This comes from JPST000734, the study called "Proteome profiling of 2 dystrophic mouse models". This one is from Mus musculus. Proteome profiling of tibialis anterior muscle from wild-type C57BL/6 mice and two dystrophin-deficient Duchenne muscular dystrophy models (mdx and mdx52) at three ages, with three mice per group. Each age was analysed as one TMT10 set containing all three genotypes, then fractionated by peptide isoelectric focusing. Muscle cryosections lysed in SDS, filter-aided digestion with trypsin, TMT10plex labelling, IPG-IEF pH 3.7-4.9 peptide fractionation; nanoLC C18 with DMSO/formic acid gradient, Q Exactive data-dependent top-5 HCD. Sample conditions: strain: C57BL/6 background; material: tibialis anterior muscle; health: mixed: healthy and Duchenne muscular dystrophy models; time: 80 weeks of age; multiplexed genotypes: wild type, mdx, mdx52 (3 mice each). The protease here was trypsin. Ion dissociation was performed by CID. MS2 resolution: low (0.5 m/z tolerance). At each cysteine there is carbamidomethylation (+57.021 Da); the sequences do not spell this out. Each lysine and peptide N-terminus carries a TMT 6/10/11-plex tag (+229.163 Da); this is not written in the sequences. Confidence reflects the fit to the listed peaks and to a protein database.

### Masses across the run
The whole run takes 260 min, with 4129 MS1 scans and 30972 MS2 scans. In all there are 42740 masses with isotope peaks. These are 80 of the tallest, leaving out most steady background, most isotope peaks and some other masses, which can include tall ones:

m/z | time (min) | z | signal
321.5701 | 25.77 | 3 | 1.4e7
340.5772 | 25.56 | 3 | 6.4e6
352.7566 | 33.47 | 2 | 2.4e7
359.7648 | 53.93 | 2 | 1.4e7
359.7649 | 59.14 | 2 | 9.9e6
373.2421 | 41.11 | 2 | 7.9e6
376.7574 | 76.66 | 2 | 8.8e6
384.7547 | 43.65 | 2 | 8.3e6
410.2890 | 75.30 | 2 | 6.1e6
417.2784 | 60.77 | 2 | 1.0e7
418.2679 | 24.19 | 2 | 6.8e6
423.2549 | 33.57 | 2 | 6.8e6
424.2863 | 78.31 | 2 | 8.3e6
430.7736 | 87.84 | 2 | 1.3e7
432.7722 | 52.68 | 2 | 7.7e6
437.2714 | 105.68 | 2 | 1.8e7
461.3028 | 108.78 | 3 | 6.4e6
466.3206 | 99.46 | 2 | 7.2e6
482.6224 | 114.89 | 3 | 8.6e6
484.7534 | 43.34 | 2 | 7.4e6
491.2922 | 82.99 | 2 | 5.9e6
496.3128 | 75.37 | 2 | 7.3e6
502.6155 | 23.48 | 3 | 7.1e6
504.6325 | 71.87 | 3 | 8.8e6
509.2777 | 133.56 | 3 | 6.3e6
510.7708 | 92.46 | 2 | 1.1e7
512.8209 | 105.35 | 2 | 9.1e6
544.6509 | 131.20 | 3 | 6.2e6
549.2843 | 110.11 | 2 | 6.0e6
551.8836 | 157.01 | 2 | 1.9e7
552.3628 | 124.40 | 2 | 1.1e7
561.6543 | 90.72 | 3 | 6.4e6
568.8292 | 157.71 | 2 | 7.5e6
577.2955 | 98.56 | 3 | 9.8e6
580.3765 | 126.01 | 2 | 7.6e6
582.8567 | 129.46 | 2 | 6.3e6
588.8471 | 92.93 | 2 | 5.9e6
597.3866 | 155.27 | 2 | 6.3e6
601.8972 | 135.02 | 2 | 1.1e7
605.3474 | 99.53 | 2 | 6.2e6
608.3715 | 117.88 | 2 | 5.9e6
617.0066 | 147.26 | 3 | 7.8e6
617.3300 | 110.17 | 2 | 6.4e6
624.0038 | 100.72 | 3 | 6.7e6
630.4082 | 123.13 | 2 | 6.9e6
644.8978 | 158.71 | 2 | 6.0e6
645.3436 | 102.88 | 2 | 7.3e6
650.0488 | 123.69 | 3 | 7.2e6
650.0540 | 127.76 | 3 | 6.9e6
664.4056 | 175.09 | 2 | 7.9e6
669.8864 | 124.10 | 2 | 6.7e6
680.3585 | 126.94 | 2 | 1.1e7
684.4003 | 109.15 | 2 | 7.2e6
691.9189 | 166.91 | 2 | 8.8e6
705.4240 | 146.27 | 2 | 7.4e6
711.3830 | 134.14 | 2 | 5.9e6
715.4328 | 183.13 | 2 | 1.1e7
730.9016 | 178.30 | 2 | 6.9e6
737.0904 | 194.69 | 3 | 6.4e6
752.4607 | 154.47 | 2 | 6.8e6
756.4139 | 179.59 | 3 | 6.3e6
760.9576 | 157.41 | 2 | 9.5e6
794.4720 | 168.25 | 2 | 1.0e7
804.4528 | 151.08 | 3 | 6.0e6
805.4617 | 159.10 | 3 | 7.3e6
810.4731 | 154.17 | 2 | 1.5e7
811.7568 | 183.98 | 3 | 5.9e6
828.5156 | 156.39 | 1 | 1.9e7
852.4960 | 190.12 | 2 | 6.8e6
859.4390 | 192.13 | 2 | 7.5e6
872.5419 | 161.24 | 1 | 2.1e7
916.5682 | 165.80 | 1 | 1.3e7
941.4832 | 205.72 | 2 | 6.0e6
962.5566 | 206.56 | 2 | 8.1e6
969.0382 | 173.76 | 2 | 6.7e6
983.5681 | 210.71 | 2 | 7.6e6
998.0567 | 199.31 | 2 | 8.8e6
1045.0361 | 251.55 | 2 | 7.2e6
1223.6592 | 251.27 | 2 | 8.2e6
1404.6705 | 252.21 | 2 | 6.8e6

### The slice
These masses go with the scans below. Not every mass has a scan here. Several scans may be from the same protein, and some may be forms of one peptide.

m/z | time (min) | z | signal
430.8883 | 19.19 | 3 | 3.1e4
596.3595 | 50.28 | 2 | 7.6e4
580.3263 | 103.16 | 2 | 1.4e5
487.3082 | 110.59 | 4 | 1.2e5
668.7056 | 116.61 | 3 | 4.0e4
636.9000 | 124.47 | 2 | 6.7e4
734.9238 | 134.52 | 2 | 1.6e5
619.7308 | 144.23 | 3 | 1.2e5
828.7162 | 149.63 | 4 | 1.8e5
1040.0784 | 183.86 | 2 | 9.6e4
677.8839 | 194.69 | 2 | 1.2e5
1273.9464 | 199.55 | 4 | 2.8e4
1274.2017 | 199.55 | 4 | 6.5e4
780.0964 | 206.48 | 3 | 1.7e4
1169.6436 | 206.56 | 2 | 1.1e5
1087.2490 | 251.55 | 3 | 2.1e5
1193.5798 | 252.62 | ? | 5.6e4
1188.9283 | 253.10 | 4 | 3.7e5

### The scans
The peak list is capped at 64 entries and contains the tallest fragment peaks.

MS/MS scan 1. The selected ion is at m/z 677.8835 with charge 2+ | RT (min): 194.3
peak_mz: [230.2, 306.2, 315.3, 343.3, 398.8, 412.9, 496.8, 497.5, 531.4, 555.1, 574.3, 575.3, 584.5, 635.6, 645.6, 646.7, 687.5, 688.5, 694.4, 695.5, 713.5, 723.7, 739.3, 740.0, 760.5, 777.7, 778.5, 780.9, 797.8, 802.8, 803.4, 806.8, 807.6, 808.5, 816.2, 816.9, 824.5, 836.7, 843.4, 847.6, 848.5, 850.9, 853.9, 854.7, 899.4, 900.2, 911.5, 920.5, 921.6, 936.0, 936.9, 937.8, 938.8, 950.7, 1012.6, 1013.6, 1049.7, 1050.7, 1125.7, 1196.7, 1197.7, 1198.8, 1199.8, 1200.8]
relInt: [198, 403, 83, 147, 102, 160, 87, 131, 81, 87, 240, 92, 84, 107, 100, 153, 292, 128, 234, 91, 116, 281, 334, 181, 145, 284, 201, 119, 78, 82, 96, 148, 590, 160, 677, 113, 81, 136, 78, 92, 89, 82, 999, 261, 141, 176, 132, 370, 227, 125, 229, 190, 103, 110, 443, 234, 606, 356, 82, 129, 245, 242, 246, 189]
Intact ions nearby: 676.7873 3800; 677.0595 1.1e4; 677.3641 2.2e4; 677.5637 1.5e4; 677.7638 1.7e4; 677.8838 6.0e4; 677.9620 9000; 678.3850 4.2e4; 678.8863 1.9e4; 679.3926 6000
Fragment ions:
306.2,y2
824.5,y6
412.9,y6++
911.5,y7
1012.6,y8
343.3,b1
531.4,b3
694.4,b4
807.6,b5
920.5,b6
1049.7,b7
315.3,a1
695.5,b4 isotope
808.5,b5 isotope
921.6,b6 isotope
1013.6,y8 isotope
1050.7,b7 isotope
Call: ITSYLLEMR
P(correct): 0.99

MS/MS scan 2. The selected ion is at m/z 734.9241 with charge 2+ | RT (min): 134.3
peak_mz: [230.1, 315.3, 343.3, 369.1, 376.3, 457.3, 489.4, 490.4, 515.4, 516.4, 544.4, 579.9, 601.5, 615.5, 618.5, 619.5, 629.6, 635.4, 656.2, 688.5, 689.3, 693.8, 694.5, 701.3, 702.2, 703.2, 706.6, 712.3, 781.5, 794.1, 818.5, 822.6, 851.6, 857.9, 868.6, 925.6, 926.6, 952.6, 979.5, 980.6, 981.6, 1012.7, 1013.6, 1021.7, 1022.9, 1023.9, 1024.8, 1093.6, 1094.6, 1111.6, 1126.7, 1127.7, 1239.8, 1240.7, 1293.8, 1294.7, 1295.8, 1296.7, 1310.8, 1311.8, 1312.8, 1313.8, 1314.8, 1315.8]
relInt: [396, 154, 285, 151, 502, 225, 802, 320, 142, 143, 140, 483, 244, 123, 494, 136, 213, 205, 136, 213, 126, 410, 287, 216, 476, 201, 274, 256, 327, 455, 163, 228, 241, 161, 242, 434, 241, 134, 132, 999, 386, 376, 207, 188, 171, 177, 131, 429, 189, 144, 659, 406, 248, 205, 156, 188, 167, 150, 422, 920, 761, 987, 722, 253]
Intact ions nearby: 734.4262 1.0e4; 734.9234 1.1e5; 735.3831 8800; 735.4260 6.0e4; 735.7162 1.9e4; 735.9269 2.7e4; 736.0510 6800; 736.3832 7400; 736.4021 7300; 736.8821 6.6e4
Fragment ions:
376.3,y1
489.4,y2
618.5,y3
781.5,y4
868.6,y5
925.6,y6
1012.7,y7
1126.7,y8
343.3,b1
457.3,b2
544.4,b3
601.5,b4
688.5,b5
980.6,b7
1093.6,b8
315.3,a1
516.4,a3
952.6,a7
851.6,b6 or y5-NH3
490.4,y2 isotope
619.5,y3 isotope
926.6,y6 isotope
981.6,b7 isotope
1013.6,y7 isotope
1094.6,b8 isotope
1127.7,y8 isotope
Call: LNSGSYELK
P(correct): 0.99

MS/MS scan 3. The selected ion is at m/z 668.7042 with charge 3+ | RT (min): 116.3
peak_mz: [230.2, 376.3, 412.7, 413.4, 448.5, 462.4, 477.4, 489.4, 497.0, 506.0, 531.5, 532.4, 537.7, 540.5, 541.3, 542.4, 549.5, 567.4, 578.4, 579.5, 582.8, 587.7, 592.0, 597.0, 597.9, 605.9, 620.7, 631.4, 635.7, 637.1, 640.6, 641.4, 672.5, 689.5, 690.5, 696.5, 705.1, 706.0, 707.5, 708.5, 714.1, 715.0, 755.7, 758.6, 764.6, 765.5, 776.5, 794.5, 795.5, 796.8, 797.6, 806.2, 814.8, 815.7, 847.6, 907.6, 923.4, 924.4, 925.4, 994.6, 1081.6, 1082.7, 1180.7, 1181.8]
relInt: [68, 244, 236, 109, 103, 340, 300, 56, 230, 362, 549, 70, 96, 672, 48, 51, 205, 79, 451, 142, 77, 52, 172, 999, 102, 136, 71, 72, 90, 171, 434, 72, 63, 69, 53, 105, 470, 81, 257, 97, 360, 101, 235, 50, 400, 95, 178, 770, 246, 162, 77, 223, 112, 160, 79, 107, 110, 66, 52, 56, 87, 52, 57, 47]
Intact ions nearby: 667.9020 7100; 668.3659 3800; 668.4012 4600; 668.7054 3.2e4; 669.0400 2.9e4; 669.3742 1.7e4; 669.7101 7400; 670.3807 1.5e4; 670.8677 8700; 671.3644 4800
Fragment ions:
376.3,y1
477.4,y2
578.4,y3
707.5,y4
794.5,y5
907.6,y6
994.6,y7
1081.6,y8
1180.7,y9
567.4,b3
696.5,b4
412.7,b5++
923.4,b6
462.4,b6++
506.0,b7++
549.5,b8++
605.9,b9++
714.1,b11++
764.6,b12++
814.8,b13++
689.5,y4-H2O
776.5,y5-H2O
497.0,b7-H2O++
540.5,b8-H2O++
597.0,b9-H2O++
640.6,b10-H2O++
705.1,b11-H2O++
755.7,b12-H2O++
806.2,b13-H2O++
579.5,y3 isotope
708.5,y4 isotope
795.5,y5 isotope
924.4,b6 isotope
1082.7,y8 isotope
1181.8,y9 isotope
Call: SIHEQVSSISETTK
P(correct): 0.99

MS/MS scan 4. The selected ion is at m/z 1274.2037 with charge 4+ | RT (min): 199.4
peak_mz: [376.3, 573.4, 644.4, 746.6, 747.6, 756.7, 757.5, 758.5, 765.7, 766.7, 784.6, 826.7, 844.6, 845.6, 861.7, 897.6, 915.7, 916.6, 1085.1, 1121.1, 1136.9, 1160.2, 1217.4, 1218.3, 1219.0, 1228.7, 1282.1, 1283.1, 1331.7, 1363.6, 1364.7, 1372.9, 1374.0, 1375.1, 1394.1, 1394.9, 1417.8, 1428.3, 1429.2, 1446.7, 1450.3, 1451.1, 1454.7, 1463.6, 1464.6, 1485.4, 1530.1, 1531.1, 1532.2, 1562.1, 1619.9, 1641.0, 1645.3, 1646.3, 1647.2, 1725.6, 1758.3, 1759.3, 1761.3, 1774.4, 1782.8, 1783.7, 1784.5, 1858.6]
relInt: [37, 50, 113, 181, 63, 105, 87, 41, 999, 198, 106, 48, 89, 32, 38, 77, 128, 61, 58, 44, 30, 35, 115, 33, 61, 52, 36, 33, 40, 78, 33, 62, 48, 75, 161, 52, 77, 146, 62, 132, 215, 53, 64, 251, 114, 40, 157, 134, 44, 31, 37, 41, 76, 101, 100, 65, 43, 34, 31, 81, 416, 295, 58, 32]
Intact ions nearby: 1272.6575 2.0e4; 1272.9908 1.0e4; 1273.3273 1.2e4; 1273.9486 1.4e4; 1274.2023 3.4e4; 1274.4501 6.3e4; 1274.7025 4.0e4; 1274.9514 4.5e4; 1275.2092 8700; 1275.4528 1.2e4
Fragment ions: no assignments
Call: no peptide assigned

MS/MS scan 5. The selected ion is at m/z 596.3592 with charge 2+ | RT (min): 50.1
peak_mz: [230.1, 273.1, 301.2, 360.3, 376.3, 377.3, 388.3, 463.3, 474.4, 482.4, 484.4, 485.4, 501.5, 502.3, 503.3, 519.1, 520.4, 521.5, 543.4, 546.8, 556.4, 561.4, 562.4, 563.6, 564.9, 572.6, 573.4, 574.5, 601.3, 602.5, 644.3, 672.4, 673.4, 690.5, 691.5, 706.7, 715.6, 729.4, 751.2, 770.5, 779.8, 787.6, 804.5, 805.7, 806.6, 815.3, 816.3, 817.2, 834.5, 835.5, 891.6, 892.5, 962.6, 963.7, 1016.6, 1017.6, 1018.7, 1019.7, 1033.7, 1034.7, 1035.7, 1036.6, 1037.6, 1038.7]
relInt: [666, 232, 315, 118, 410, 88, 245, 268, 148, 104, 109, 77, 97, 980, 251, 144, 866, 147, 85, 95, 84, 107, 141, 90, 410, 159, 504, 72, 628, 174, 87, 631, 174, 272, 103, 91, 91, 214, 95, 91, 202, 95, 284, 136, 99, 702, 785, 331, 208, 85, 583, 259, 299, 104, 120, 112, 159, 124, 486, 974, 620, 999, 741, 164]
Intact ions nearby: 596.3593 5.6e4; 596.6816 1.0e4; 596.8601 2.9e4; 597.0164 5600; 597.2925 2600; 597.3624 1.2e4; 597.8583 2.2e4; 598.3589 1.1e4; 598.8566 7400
Fragment ions:
376.3,y1
463.3,y2
520.4,y3
690.5,y5
804.5,y6
891.6,y7
301.2,b1
388.3,b2
502.3,b3
601.3,b4
672.4,b5
729.4,b6
360.3,a2
474.4,a3
377.3,y1 isotope
521.5,y3 isotope
602.5,b4 isotope
691.5,y5 isotope
805.7,y6 isotope
892.5,y7 isotope
Call: ASNVAGSK
P(correct): 0.99

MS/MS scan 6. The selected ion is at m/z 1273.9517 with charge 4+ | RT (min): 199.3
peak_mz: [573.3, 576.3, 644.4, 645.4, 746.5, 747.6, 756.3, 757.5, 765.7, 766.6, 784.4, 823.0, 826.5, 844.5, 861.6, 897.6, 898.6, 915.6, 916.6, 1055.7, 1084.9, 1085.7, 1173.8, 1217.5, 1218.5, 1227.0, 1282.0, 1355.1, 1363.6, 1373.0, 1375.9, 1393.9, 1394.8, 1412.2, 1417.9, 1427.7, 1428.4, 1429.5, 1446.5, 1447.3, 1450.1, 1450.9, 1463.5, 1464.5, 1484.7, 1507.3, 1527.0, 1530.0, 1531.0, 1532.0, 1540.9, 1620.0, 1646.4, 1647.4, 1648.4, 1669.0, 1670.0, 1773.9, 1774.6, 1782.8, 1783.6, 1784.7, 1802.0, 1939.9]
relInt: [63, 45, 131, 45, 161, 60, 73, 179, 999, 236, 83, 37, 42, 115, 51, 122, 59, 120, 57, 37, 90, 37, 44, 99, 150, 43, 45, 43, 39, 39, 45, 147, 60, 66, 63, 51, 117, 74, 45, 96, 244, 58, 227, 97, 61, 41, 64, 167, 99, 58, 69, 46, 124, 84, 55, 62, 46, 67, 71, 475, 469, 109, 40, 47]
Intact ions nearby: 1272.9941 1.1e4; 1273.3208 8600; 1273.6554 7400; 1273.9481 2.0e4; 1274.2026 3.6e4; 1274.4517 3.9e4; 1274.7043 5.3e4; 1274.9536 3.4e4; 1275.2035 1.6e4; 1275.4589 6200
Fragment ions:
576.3,y3
746.5,y5
861.6,y6
1530.0,y10
765.7,y10++
823.0,y11++
1084.9,y16++
573.3,b4
644.4,b5
757.5,b6
844.5,b7
915.6,b8
1217.5,b20++
1282.0,b21++
1427.7,b23++
1463.5,b24++
1782.8,b30++
1450.1,b35+++
826.5,b7-H2O
897.6,b8-H2O
645.4,b5 isotope
747.6,y5 isotope
916.6,b8 isotope
1531.0,y10 isotope
Call: NTAGAISAPSESTGTIICKDEYEAPTIVLDPTIKDGLTVK
P(correct): 0.90

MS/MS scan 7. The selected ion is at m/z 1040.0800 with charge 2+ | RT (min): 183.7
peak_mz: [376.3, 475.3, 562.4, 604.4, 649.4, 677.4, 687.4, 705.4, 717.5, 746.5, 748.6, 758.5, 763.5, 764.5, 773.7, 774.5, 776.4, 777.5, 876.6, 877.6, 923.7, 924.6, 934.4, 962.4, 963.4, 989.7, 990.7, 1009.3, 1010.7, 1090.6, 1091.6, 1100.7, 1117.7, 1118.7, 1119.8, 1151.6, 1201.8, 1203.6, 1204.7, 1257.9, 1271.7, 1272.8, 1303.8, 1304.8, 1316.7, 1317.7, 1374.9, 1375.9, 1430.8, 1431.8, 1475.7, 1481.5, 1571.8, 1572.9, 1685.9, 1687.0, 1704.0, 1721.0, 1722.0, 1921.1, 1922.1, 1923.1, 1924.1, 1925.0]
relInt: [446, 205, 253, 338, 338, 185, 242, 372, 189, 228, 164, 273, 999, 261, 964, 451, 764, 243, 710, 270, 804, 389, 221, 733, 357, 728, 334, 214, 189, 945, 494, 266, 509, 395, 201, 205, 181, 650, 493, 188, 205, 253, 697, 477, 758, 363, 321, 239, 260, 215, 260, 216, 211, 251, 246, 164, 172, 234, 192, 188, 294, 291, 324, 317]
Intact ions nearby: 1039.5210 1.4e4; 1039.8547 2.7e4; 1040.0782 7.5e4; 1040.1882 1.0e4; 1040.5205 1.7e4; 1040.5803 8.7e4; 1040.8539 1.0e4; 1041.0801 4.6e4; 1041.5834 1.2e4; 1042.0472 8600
Fragment ions:
376.3,y1
562.4,y3
649.4,y4
763.5,y5
876.6,y6
989.7,y7
1117.7,y8
1303.8,y9
1374.9,y10
1475.7,y11
1721.0,y14
604.4,b4
705.4,b5
776.4,b6
962.4,b7
1090.6,b8
1203.6,b9
1316.7,b10
1430.8,b11
1100.7,y8-NH3
687.4,b5-H2O
758.5,b6-H2O
1685.9,b14-H2O
677.4,a5
475.3,y2 or a3
1704.0,b14 or y14-NH3
764.5,y5 isotope
777.5,b6 isotope
877.6,y6 isotope
963.4,b7 isotope
990.7,y7 isotope
1091.6,b8 isotope
1118.7,y8 isotope
1204.7,b9 isotope
1304.8,y9 isotope
1317.7,b10 isotope
1375.9,y10 isotope
1431.8,b11 isotope
1687.0,b14-H2O isotope
1722.0,y14 isotope
Call: ESGTTAWQLINSSVK
P(correct): 0.99

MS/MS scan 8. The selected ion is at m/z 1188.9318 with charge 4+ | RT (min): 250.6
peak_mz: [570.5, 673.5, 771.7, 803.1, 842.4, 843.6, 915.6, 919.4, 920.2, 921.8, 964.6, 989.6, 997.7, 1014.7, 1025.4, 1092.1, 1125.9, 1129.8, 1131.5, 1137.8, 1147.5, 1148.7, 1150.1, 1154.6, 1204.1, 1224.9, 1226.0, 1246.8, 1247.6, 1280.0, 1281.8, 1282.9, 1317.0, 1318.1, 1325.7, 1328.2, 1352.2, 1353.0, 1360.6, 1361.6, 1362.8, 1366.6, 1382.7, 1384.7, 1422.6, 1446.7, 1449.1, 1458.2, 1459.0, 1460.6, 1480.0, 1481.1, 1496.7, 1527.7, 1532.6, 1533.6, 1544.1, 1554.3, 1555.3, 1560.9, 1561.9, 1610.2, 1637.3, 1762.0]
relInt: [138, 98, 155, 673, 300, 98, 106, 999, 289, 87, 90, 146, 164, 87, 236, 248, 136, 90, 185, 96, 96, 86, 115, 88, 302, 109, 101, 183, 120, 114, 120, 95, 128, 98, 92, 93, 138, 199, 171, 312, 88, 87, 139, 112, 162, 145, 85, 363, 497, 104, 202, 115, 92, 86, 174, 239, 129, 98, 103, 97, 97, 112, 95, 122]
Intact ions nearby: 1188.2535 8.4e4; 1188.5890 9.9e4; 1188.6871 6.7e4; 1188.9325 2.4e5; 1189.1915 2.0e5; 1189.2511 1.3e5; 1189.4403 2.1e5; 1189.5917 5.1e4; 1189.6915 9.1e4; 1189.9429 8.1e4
Fragment ions:
673.5,y4
915.6,y6
1014.7,y7
1224.9,y9
1281.8,y10
1480.0,y12
919.4,y13++
1025.4,y15++
1204.1,y16++
1325.7,y18++
1496.7,y21++
1554.3,y22++
1131.5,y25+++
570.5,b3
771.7,b5
842.4,b6
989.6,b7
1147.5,b9
1246.8,b10
1361.6,b11
1762.0,b15
1353.0,b21++
1459.0,b23++
1637.3,b24++
1384.7,b33+++
997.7,y7-NH3
1382.7,y19++ or y11
843.6,b6 isotope
1148.7,b9 isotope
1226.0,y9 isotope
1247.6,b10 isotope
1282.9,y10 isotope
1362.8,b11 isotope
1481.1,y12 isotope
Call: VQLSNAFGTVDATLDVEIQ(deam)DKPDKPTGPIVIEALLK
P(correct): 0.50
Other possibilities: VQLSNAFGTVDATLDVEIQDKPDKPTGPIVIEALLK with an M+1 precursor [0.30]; other [0.20]
The 1 Da shift has two readings: isotope or deamidation.

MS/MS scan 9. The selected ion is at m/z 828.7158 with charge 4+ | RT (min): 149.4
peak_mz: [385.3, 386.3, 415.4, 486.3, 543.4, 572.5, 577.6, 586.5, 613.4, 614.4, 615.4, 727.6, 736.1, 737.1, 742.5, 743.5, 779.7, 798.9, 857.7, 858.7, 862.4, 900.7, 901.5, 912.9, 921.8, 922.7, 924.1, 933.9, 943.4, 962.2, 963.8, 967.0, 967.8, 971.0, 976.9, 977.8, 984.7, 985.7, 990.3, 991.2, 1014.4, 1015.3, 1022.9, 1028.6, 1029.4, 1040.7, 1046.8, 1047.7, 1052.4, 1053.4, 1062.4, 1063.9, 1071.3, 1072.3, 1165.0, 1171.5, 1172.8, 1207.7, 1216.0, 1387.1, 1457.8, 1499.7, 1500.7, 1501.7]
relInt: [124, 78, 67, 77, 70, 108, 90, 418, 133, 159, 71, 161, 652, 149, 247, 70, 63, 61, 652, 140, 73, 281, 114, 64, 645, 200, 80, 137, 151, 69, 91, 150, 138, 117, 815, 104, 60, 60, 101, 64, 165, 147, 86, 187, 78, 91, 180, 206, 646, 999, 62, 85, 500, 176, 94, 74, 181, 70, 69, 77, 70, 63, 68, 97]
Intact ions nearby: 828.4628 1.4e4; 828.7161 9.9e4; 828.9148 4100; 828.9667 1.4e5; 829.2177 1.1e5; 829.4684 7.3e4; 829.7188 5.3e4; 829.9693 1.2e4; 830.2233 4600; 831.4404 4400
Fragment ions:
385.3,y3
613.4,y5
742.5,y6
1387.1,y10
921.8,y15++
1022.9,y17++
1071.3,y18++
924.1,y22+++
967.0,y24+++
415.4,b2
486.3,b3
543.4,b4
614.4,b5
727.6,b6
736.1,b11++
779.7,b12++
963.8,b16++
933.9,b22+++
976.9,b23+++
1046.8,b25+++
857.7,y7 or b20+++
1014.4,b17++ or b24+++
615.4,b5 isotope
743.5,y6 isotope
Call: NAAGAISKPSDSTGPITAKDEVELPR
P(correct): 0.99

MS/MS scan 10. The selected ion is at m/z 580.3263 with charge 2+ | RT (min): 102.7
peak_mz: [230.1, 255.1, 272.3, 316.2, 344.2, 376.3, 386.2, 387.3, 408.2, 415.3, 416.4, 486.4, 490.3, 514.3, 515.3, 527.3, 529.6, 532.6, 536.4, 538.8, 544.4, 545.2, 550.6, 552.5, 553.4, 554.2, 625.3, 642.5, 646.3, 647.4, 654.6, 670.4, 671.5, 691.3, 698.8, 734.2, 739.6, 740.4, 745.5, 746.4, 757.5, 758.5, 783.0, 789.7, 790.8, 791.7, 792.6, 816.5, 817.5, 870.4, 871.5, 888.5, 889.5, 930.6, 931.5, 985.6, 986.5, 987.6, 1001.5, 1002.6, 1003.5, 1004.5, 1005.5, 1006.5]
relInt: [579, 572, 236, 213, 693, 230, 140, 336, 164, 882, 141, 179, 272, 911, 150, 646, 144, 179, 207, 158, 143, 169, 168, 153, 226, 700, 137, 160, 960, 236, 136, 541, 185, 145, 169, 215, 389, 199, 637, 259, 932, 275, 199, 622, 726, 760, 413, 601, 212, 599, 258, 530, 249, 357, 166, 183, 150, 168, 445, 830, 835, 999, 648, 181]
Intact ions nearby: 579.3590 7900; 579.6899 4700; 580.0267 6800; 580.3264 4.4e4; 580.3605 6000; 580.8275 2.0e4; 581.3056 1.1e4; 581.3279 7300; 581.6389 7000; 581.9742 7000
Fragment ions:
272.3,y2
490.3,y4
646.3,y6
745.5,y7
816.5,y8
344.2,b1
415.3,b2
514.3,b3
670.4,b5
757.5,b6
888.5,b7
985.6,b8
386.2,y3-NH3
553.4,b4-H2O
316.2,a1
387.3,a2
486.4,a3
642.5,a5
416.4,b2 isotope
515.3,b3 isotope
647.4,y6 isotope
671.5,b5 isotope
746.4,y7 isotope
758.5,b6 isotope
817.5,y8 isotope
889.5,b7 isotope
Call: NAVGVSMPR
P(correct): 0.99

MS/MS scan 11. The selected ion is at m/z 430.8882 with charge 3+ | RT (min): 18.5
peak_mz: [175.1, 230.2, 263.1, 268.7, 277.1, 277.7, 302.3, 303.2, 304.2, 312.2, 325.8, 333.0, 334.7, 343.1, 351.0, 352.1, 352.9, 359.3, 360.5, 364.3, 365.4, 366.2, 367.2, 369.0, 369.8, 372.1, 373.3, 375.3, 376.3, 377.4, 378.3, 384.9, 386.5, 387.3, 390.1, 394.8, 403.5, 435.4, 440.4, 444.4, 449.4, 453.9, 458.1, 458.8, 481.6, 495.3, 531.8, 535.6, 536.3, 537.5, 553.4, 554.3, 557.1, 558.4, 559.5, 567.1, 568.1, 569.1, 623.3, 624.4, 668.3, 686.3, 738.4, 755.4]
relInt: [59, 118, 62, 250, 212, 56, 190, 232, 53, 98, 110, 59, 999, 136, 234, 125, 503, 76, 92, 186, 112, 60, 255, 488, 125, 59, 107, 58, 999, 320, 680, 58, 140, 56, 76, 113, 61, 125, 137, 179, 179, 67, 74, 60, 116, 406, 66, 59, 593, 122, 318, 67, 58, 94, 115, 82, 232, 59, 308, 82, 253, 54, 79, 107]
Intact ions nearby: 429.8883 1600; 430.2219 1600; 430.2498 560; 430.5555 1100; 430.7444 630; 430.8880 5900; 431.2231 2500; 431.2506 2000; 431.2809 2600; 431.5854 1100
Fragment ions:
376.3,y1
536.3,y2
623.3,y3
312.2,y3++
738.4,y4
369.8,y4++
367.2,b1
553.4,b3
277.1,b3++
668.3,b4
334.7,b4++
755.4,b5
378.3,b5++
458.1,b6++
359.3,y1-NH3
325.8,b4-H2O++
449.4,b6-H2O++
377.4,y1 isotope
537.5,y2 isotope
554.3,b3 isotope
624.4,y3 isotope
Call: HGEDSCK
P(correct): 0.99

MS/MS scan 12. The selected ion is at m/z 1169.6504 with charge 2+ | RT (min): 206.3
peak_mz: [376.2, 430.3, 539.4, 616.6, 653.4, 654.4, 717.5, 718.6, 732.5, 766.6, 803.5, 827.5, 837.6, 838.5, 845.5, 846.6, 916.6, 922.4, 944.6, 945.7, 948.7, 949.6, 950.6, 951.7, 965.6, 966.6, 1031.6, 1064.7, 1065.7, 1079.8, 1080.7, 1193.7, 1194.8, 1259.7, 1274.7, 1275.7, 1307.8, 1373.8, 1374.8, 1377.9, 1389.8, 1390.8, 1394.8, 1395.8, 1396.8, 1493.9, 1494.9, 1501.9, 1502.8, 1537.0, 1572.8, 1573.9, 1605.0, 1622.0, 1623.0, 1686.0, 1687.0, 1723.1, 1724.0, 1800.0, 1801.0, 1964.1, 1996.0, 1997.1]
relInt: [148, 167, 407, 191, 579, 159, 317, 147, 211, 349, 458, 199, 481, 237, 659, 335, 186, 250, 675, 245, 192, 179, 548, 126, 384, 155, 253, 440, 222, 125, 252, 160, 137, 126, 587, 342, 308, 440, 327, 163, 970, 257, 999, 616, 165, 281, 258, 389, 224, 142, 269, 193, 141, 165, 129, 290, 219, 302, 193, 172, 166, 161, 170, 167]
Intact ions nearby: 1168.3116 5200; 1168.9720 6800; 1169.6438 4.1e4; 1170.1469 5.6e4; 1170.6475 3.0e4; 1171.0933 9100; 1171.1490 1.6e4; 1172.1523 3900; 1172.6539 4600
Fragment ions:
376.2,y1
539.4,y2
653.4,y3
766.6,y4
837.6,y5
965.6,y6
1064.7,y7
1193.7,y8
1307.8,y9
1394.8,y10
1493.9,y11
1622.0,y12
1723.1,y13
1996.0,y15
430.3,b2
616.6,b3
717.5,b4
845.5,b5
944.6,b6
1031.6,b7
1274.7,b9
1373.8,b10
1501.9,b11
1572.8,b12
1686.0,b13
1800.0,b14
948.7,y6-NH3
1377.9,y10-NH3
1605.0,y12-NH3
827.5,b5-H2O
916.6,a6
654.4,y3 isotope
718.6,b4 isotope
838.5,y5 isotope
846.6,b5 isotope
945.7,b6 isotope
966.6,y6 isotope
1065.7,y7 isotope
1194.8,y8 isotope
1275.7,b9 isotope
1374.8,b10 isotope
1395.8,y10 isotope
1494.9,y11 isotope
1502.8,b11 isotope
1573.9,b12 isotope
1623.0,y12 isotope
1687.0,b13 isotope
1724.0,y13 isotope
1801.0,b14 isotope
1997.1,y15 isotope
Call: LSWTQVSNEVQALNYK
P(correct): 0.99

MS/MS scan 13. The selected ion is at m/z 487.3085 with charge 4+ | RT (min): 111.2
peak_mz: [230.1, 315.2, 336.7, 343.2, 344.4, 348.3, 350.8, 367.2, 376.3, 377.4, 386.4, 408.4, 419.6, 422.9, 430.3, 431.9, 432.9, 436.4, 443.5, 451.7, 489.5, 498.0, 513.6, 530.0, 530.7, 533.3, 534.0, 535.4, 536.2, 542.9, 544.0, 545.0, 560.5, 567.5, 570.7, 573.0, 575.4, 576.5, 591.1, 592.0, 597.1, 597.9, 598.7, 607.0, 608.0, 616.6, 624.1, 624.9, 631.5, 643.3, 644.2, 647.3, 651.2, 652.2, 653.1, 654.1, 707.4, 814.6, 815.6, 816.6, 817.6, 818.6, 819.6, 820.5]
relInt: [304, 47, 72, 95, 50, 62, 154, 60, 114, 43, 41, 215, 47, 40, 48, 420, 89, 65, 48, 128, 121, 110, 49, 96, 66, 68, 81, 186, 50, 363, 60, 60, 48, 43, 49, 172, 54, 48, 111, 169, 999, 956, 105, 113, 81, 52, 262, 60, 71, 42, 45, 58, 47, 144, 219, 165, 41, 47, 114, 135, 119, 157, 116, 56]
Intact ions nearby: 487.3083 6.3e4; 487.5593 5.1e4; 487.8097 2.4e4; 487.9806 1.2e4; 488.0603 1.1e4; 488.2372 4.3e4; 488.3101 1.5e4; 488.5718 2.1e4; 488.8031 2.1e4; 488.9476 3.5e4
Fragment ions:
376.3,y1
431.9,y3++
489.5,y4++
575.4,y6++
624.1,y7++
343.2,b1
350.8,b2++
542.9,b6++
534.0,b6-H2O++
315.2,a1
Call: IKPGDDEKK
P(correct): 0.99

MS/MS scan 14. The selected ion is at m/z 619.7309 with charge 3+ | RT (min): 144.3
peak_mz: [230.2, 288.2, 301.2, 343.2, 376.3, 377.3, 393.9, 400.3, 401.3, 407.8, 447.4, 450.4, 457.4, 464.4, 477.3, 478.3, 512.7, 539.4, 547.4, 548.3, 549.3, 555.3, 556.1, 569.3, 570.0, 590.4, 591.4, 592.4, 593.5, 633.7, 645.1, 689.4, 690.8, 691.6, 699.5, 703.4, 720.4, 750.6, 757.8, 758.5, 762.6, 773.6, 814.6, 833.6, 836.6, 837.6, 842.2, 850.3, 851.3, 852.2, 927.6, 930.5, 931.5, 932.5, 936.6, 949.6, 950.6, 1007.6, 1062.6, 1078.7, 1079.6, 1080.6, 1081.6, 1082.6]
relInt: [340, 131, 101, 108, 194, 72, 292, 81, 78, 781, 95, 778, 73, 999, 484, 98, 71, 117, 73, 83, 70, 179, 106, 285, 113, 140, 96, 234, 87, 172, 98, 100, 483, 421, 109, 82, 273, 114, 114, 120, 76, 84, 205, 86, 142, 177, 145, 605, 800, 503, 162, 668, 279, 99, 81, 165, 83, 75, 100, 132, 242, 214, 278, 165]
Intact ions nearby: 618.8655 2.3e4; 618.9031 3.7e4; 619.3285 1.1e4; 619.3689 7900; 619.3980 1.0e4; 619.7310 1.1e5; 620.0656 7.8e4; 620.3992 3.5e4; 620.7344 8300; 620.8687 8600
Fragment ions:
376.3,y1
477.3,y2
592.4,y3
720.4,y4
833.6,y5
930.5,y6
757.8,y9++
343.2,b1
457.4,b2
814.6,b3
407.8,b3++
927.6,b4
464.4,b4++
512.7,b5++
569.3,b6++
633.7,b7++
690.8,b8++
703.4,y4-NH3
1007.6,b5-NH3
377.3,y1 isotope
478.3,y2 isotope
593.5,y3 isotope
931.5,y6 isotope
Call: LNKIPIQDTK
P(correct): 0.99

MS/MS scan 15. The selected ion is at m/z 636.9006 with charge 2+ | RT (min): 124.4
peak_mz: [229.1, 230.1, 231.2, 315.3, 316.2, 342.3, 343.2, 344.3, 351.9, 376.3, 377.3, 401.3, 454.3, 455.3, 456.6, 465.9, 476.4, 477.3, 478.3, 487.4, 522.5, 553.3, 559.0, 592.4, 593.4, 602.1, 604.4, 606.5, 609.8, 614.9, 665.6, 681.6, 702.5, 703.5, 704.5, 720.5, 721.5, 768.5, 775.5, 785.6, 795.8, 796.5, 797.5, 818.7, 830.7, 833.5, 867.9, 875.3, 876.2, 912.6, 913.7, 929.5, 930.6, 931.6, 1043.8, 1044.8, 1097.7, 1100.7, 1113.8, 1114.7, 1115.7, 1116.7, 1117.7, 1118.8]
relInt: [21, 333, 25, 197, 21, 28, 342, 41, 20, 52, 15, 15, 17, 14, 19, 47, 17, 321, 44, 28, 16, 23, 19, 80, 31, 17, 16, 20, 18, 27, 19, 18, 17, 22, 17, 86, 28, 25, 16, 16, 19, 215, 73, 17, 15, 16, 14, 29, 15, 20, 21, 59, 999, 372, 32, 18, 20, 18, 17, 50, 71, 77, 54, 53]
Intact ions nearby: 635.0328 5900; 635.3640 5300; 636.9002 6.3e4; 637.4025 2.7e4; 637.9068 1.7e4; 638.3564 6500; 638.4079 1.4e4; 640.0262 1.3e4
Relative to scan 14, the neutral mass is about 584.38 Da lighter. The peaks in common include that scan's b1, y1, y2, y3, y4 and y6. Moved by the same mass, divided by the ion's charge: scan 14's y9++ to 465.9 (y6++ here).
Fragment ions:
376.3,y1
477.3,y2
592.4,y3
720.5,y4
930.6,y6
465.9,y6++
343.2,b1
553.3,b3
796.5,b5
703.5,y4-NH3
315.3,a1
768.5,a5
377.3,y1 isotope
478.3,y2 isotope
593.4,y3 isotope
721.5,y4 isotope
797.5,b5 isotope
931.6,y6 isotope
Call: IPIQDTK
P(correct): 0.99

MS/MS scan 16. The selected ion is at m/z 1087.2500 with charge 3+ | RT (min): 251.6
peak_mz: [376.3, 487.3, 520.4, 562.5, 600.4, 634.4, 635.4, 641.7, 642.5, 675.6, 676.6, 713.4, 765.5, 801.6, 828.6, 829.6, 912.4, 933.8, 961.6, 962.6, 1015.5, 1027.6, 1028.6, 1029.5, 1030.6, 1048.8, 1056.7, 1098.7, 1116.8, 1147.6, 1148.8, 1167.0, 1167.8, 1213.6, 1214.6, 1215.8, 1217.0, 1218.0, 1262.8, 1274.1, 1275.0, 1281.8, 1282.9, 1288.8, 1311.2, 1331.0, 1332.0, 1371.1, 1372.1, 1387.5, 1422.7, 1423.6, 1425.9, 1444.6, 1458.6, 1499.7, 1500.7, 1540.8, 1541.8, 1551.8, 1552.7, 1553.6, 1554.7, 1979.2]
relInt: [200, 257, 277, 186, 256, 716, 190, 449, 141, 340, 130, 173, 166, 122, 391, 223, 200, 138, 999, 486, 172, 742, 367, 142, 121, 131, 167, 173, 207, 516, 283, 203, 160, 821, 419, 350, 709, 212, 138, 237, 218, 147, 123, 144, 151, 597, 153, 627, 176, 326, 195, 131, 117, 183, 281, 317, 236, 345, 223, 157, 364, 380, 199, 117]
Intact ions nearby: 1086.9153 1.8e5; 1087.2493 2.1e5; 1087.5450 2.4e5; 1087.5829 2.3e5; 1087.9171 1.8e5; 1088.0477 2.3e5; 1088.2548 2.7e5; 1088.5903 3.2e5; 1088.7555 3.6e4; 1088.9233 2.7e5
Fragment ions:
376.3,y1
520.4,y3
635.4,y4
1116.8,y18++
1167.0,y19++
1217.0,y20++
1274.1,y21++
1331.0,y22++
1387.5,y23++
1458.6,y25++
487.3,b3
600.4,b4
713.4,b5
828.6,b6
675.6,b11++
1371.1,b23++
1098.7,b9-NH3
1422.7,y24++ or a12
829.6,b6 isotope
Call: DAAIIDVTSSFTSLVLDN(deam)VNRYDSGK
P(correct): 0.60
Other possibilities: DAAIIDVTSSFTSLVLDNVN(deam)RYDSGK [0.25]; other [0.15]
The peaks do not settle the modification site.

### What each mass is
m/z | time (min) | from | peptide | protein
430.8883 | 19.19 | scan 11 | HGEDSCK | Ttn
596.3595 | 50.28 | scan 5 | ASNVAGSK | Ttn
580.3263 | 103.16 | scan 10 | NAVGVSMPR | Ttn
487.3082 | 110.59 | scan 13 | IKPGDDEKK | Ttn
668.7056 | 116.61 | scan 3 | SIHEQVSSISETTK | Ttn
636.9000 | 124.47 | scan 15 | IPIQDTK | Ttn
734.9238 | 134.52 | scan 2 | LNSGSYELK | Ttn
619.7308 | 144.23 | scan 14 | LNKIPIQDTK | Ttn
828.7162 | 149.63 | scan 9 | NAAGAISKPSDSTGPITAKDEVELPR | Ttn
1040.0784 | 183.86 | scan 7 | ESGTTAWQLINSSVK | Ttn
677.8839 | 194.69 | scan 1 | ITSYLLEMR | Ttn
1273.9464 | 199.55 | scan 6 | NTAGAISAPSESTGTIICKDEYEAPTIVLDPTIKDGLTVK | Ttn
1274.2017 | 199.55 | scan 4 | no label | -
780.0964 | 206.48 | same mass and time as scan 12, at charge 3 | LSWTQVSNEVQALNYK | Ttn
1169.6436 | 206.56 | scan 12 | LSWTQVSNEVQALNYK | Ttn
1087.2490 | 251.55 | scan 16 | DAAIIDVTSSFTSLVLDN(deam)VNRYDSGK (site uncertain) | Ttn
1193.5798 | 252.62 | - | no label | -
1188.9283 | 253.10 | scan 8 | VQLSNAFGTVDATLDVEIQ(deam)DKPDKPTGPIVIEALLK (only a guess) | Ttn, if the peptide is right

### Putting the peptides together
- Scans 1, 2, 3, 5, 6, 7, 9, 10, 11, 12, 13, 14, 15 and 16: 14 peptides of Titin (Ttn, A2ASS6). These scans cover residues 20666-20674, 22141-22180, 24774-24799, 25388-25413, 25489-25496, 26343-26352, 26636-26651, 28727-28735, 30366-30374, 30571-30585, 33518-33526, 33559-33565 and 34602-34615 of its 35213 residues. Scan 8 may belong here too.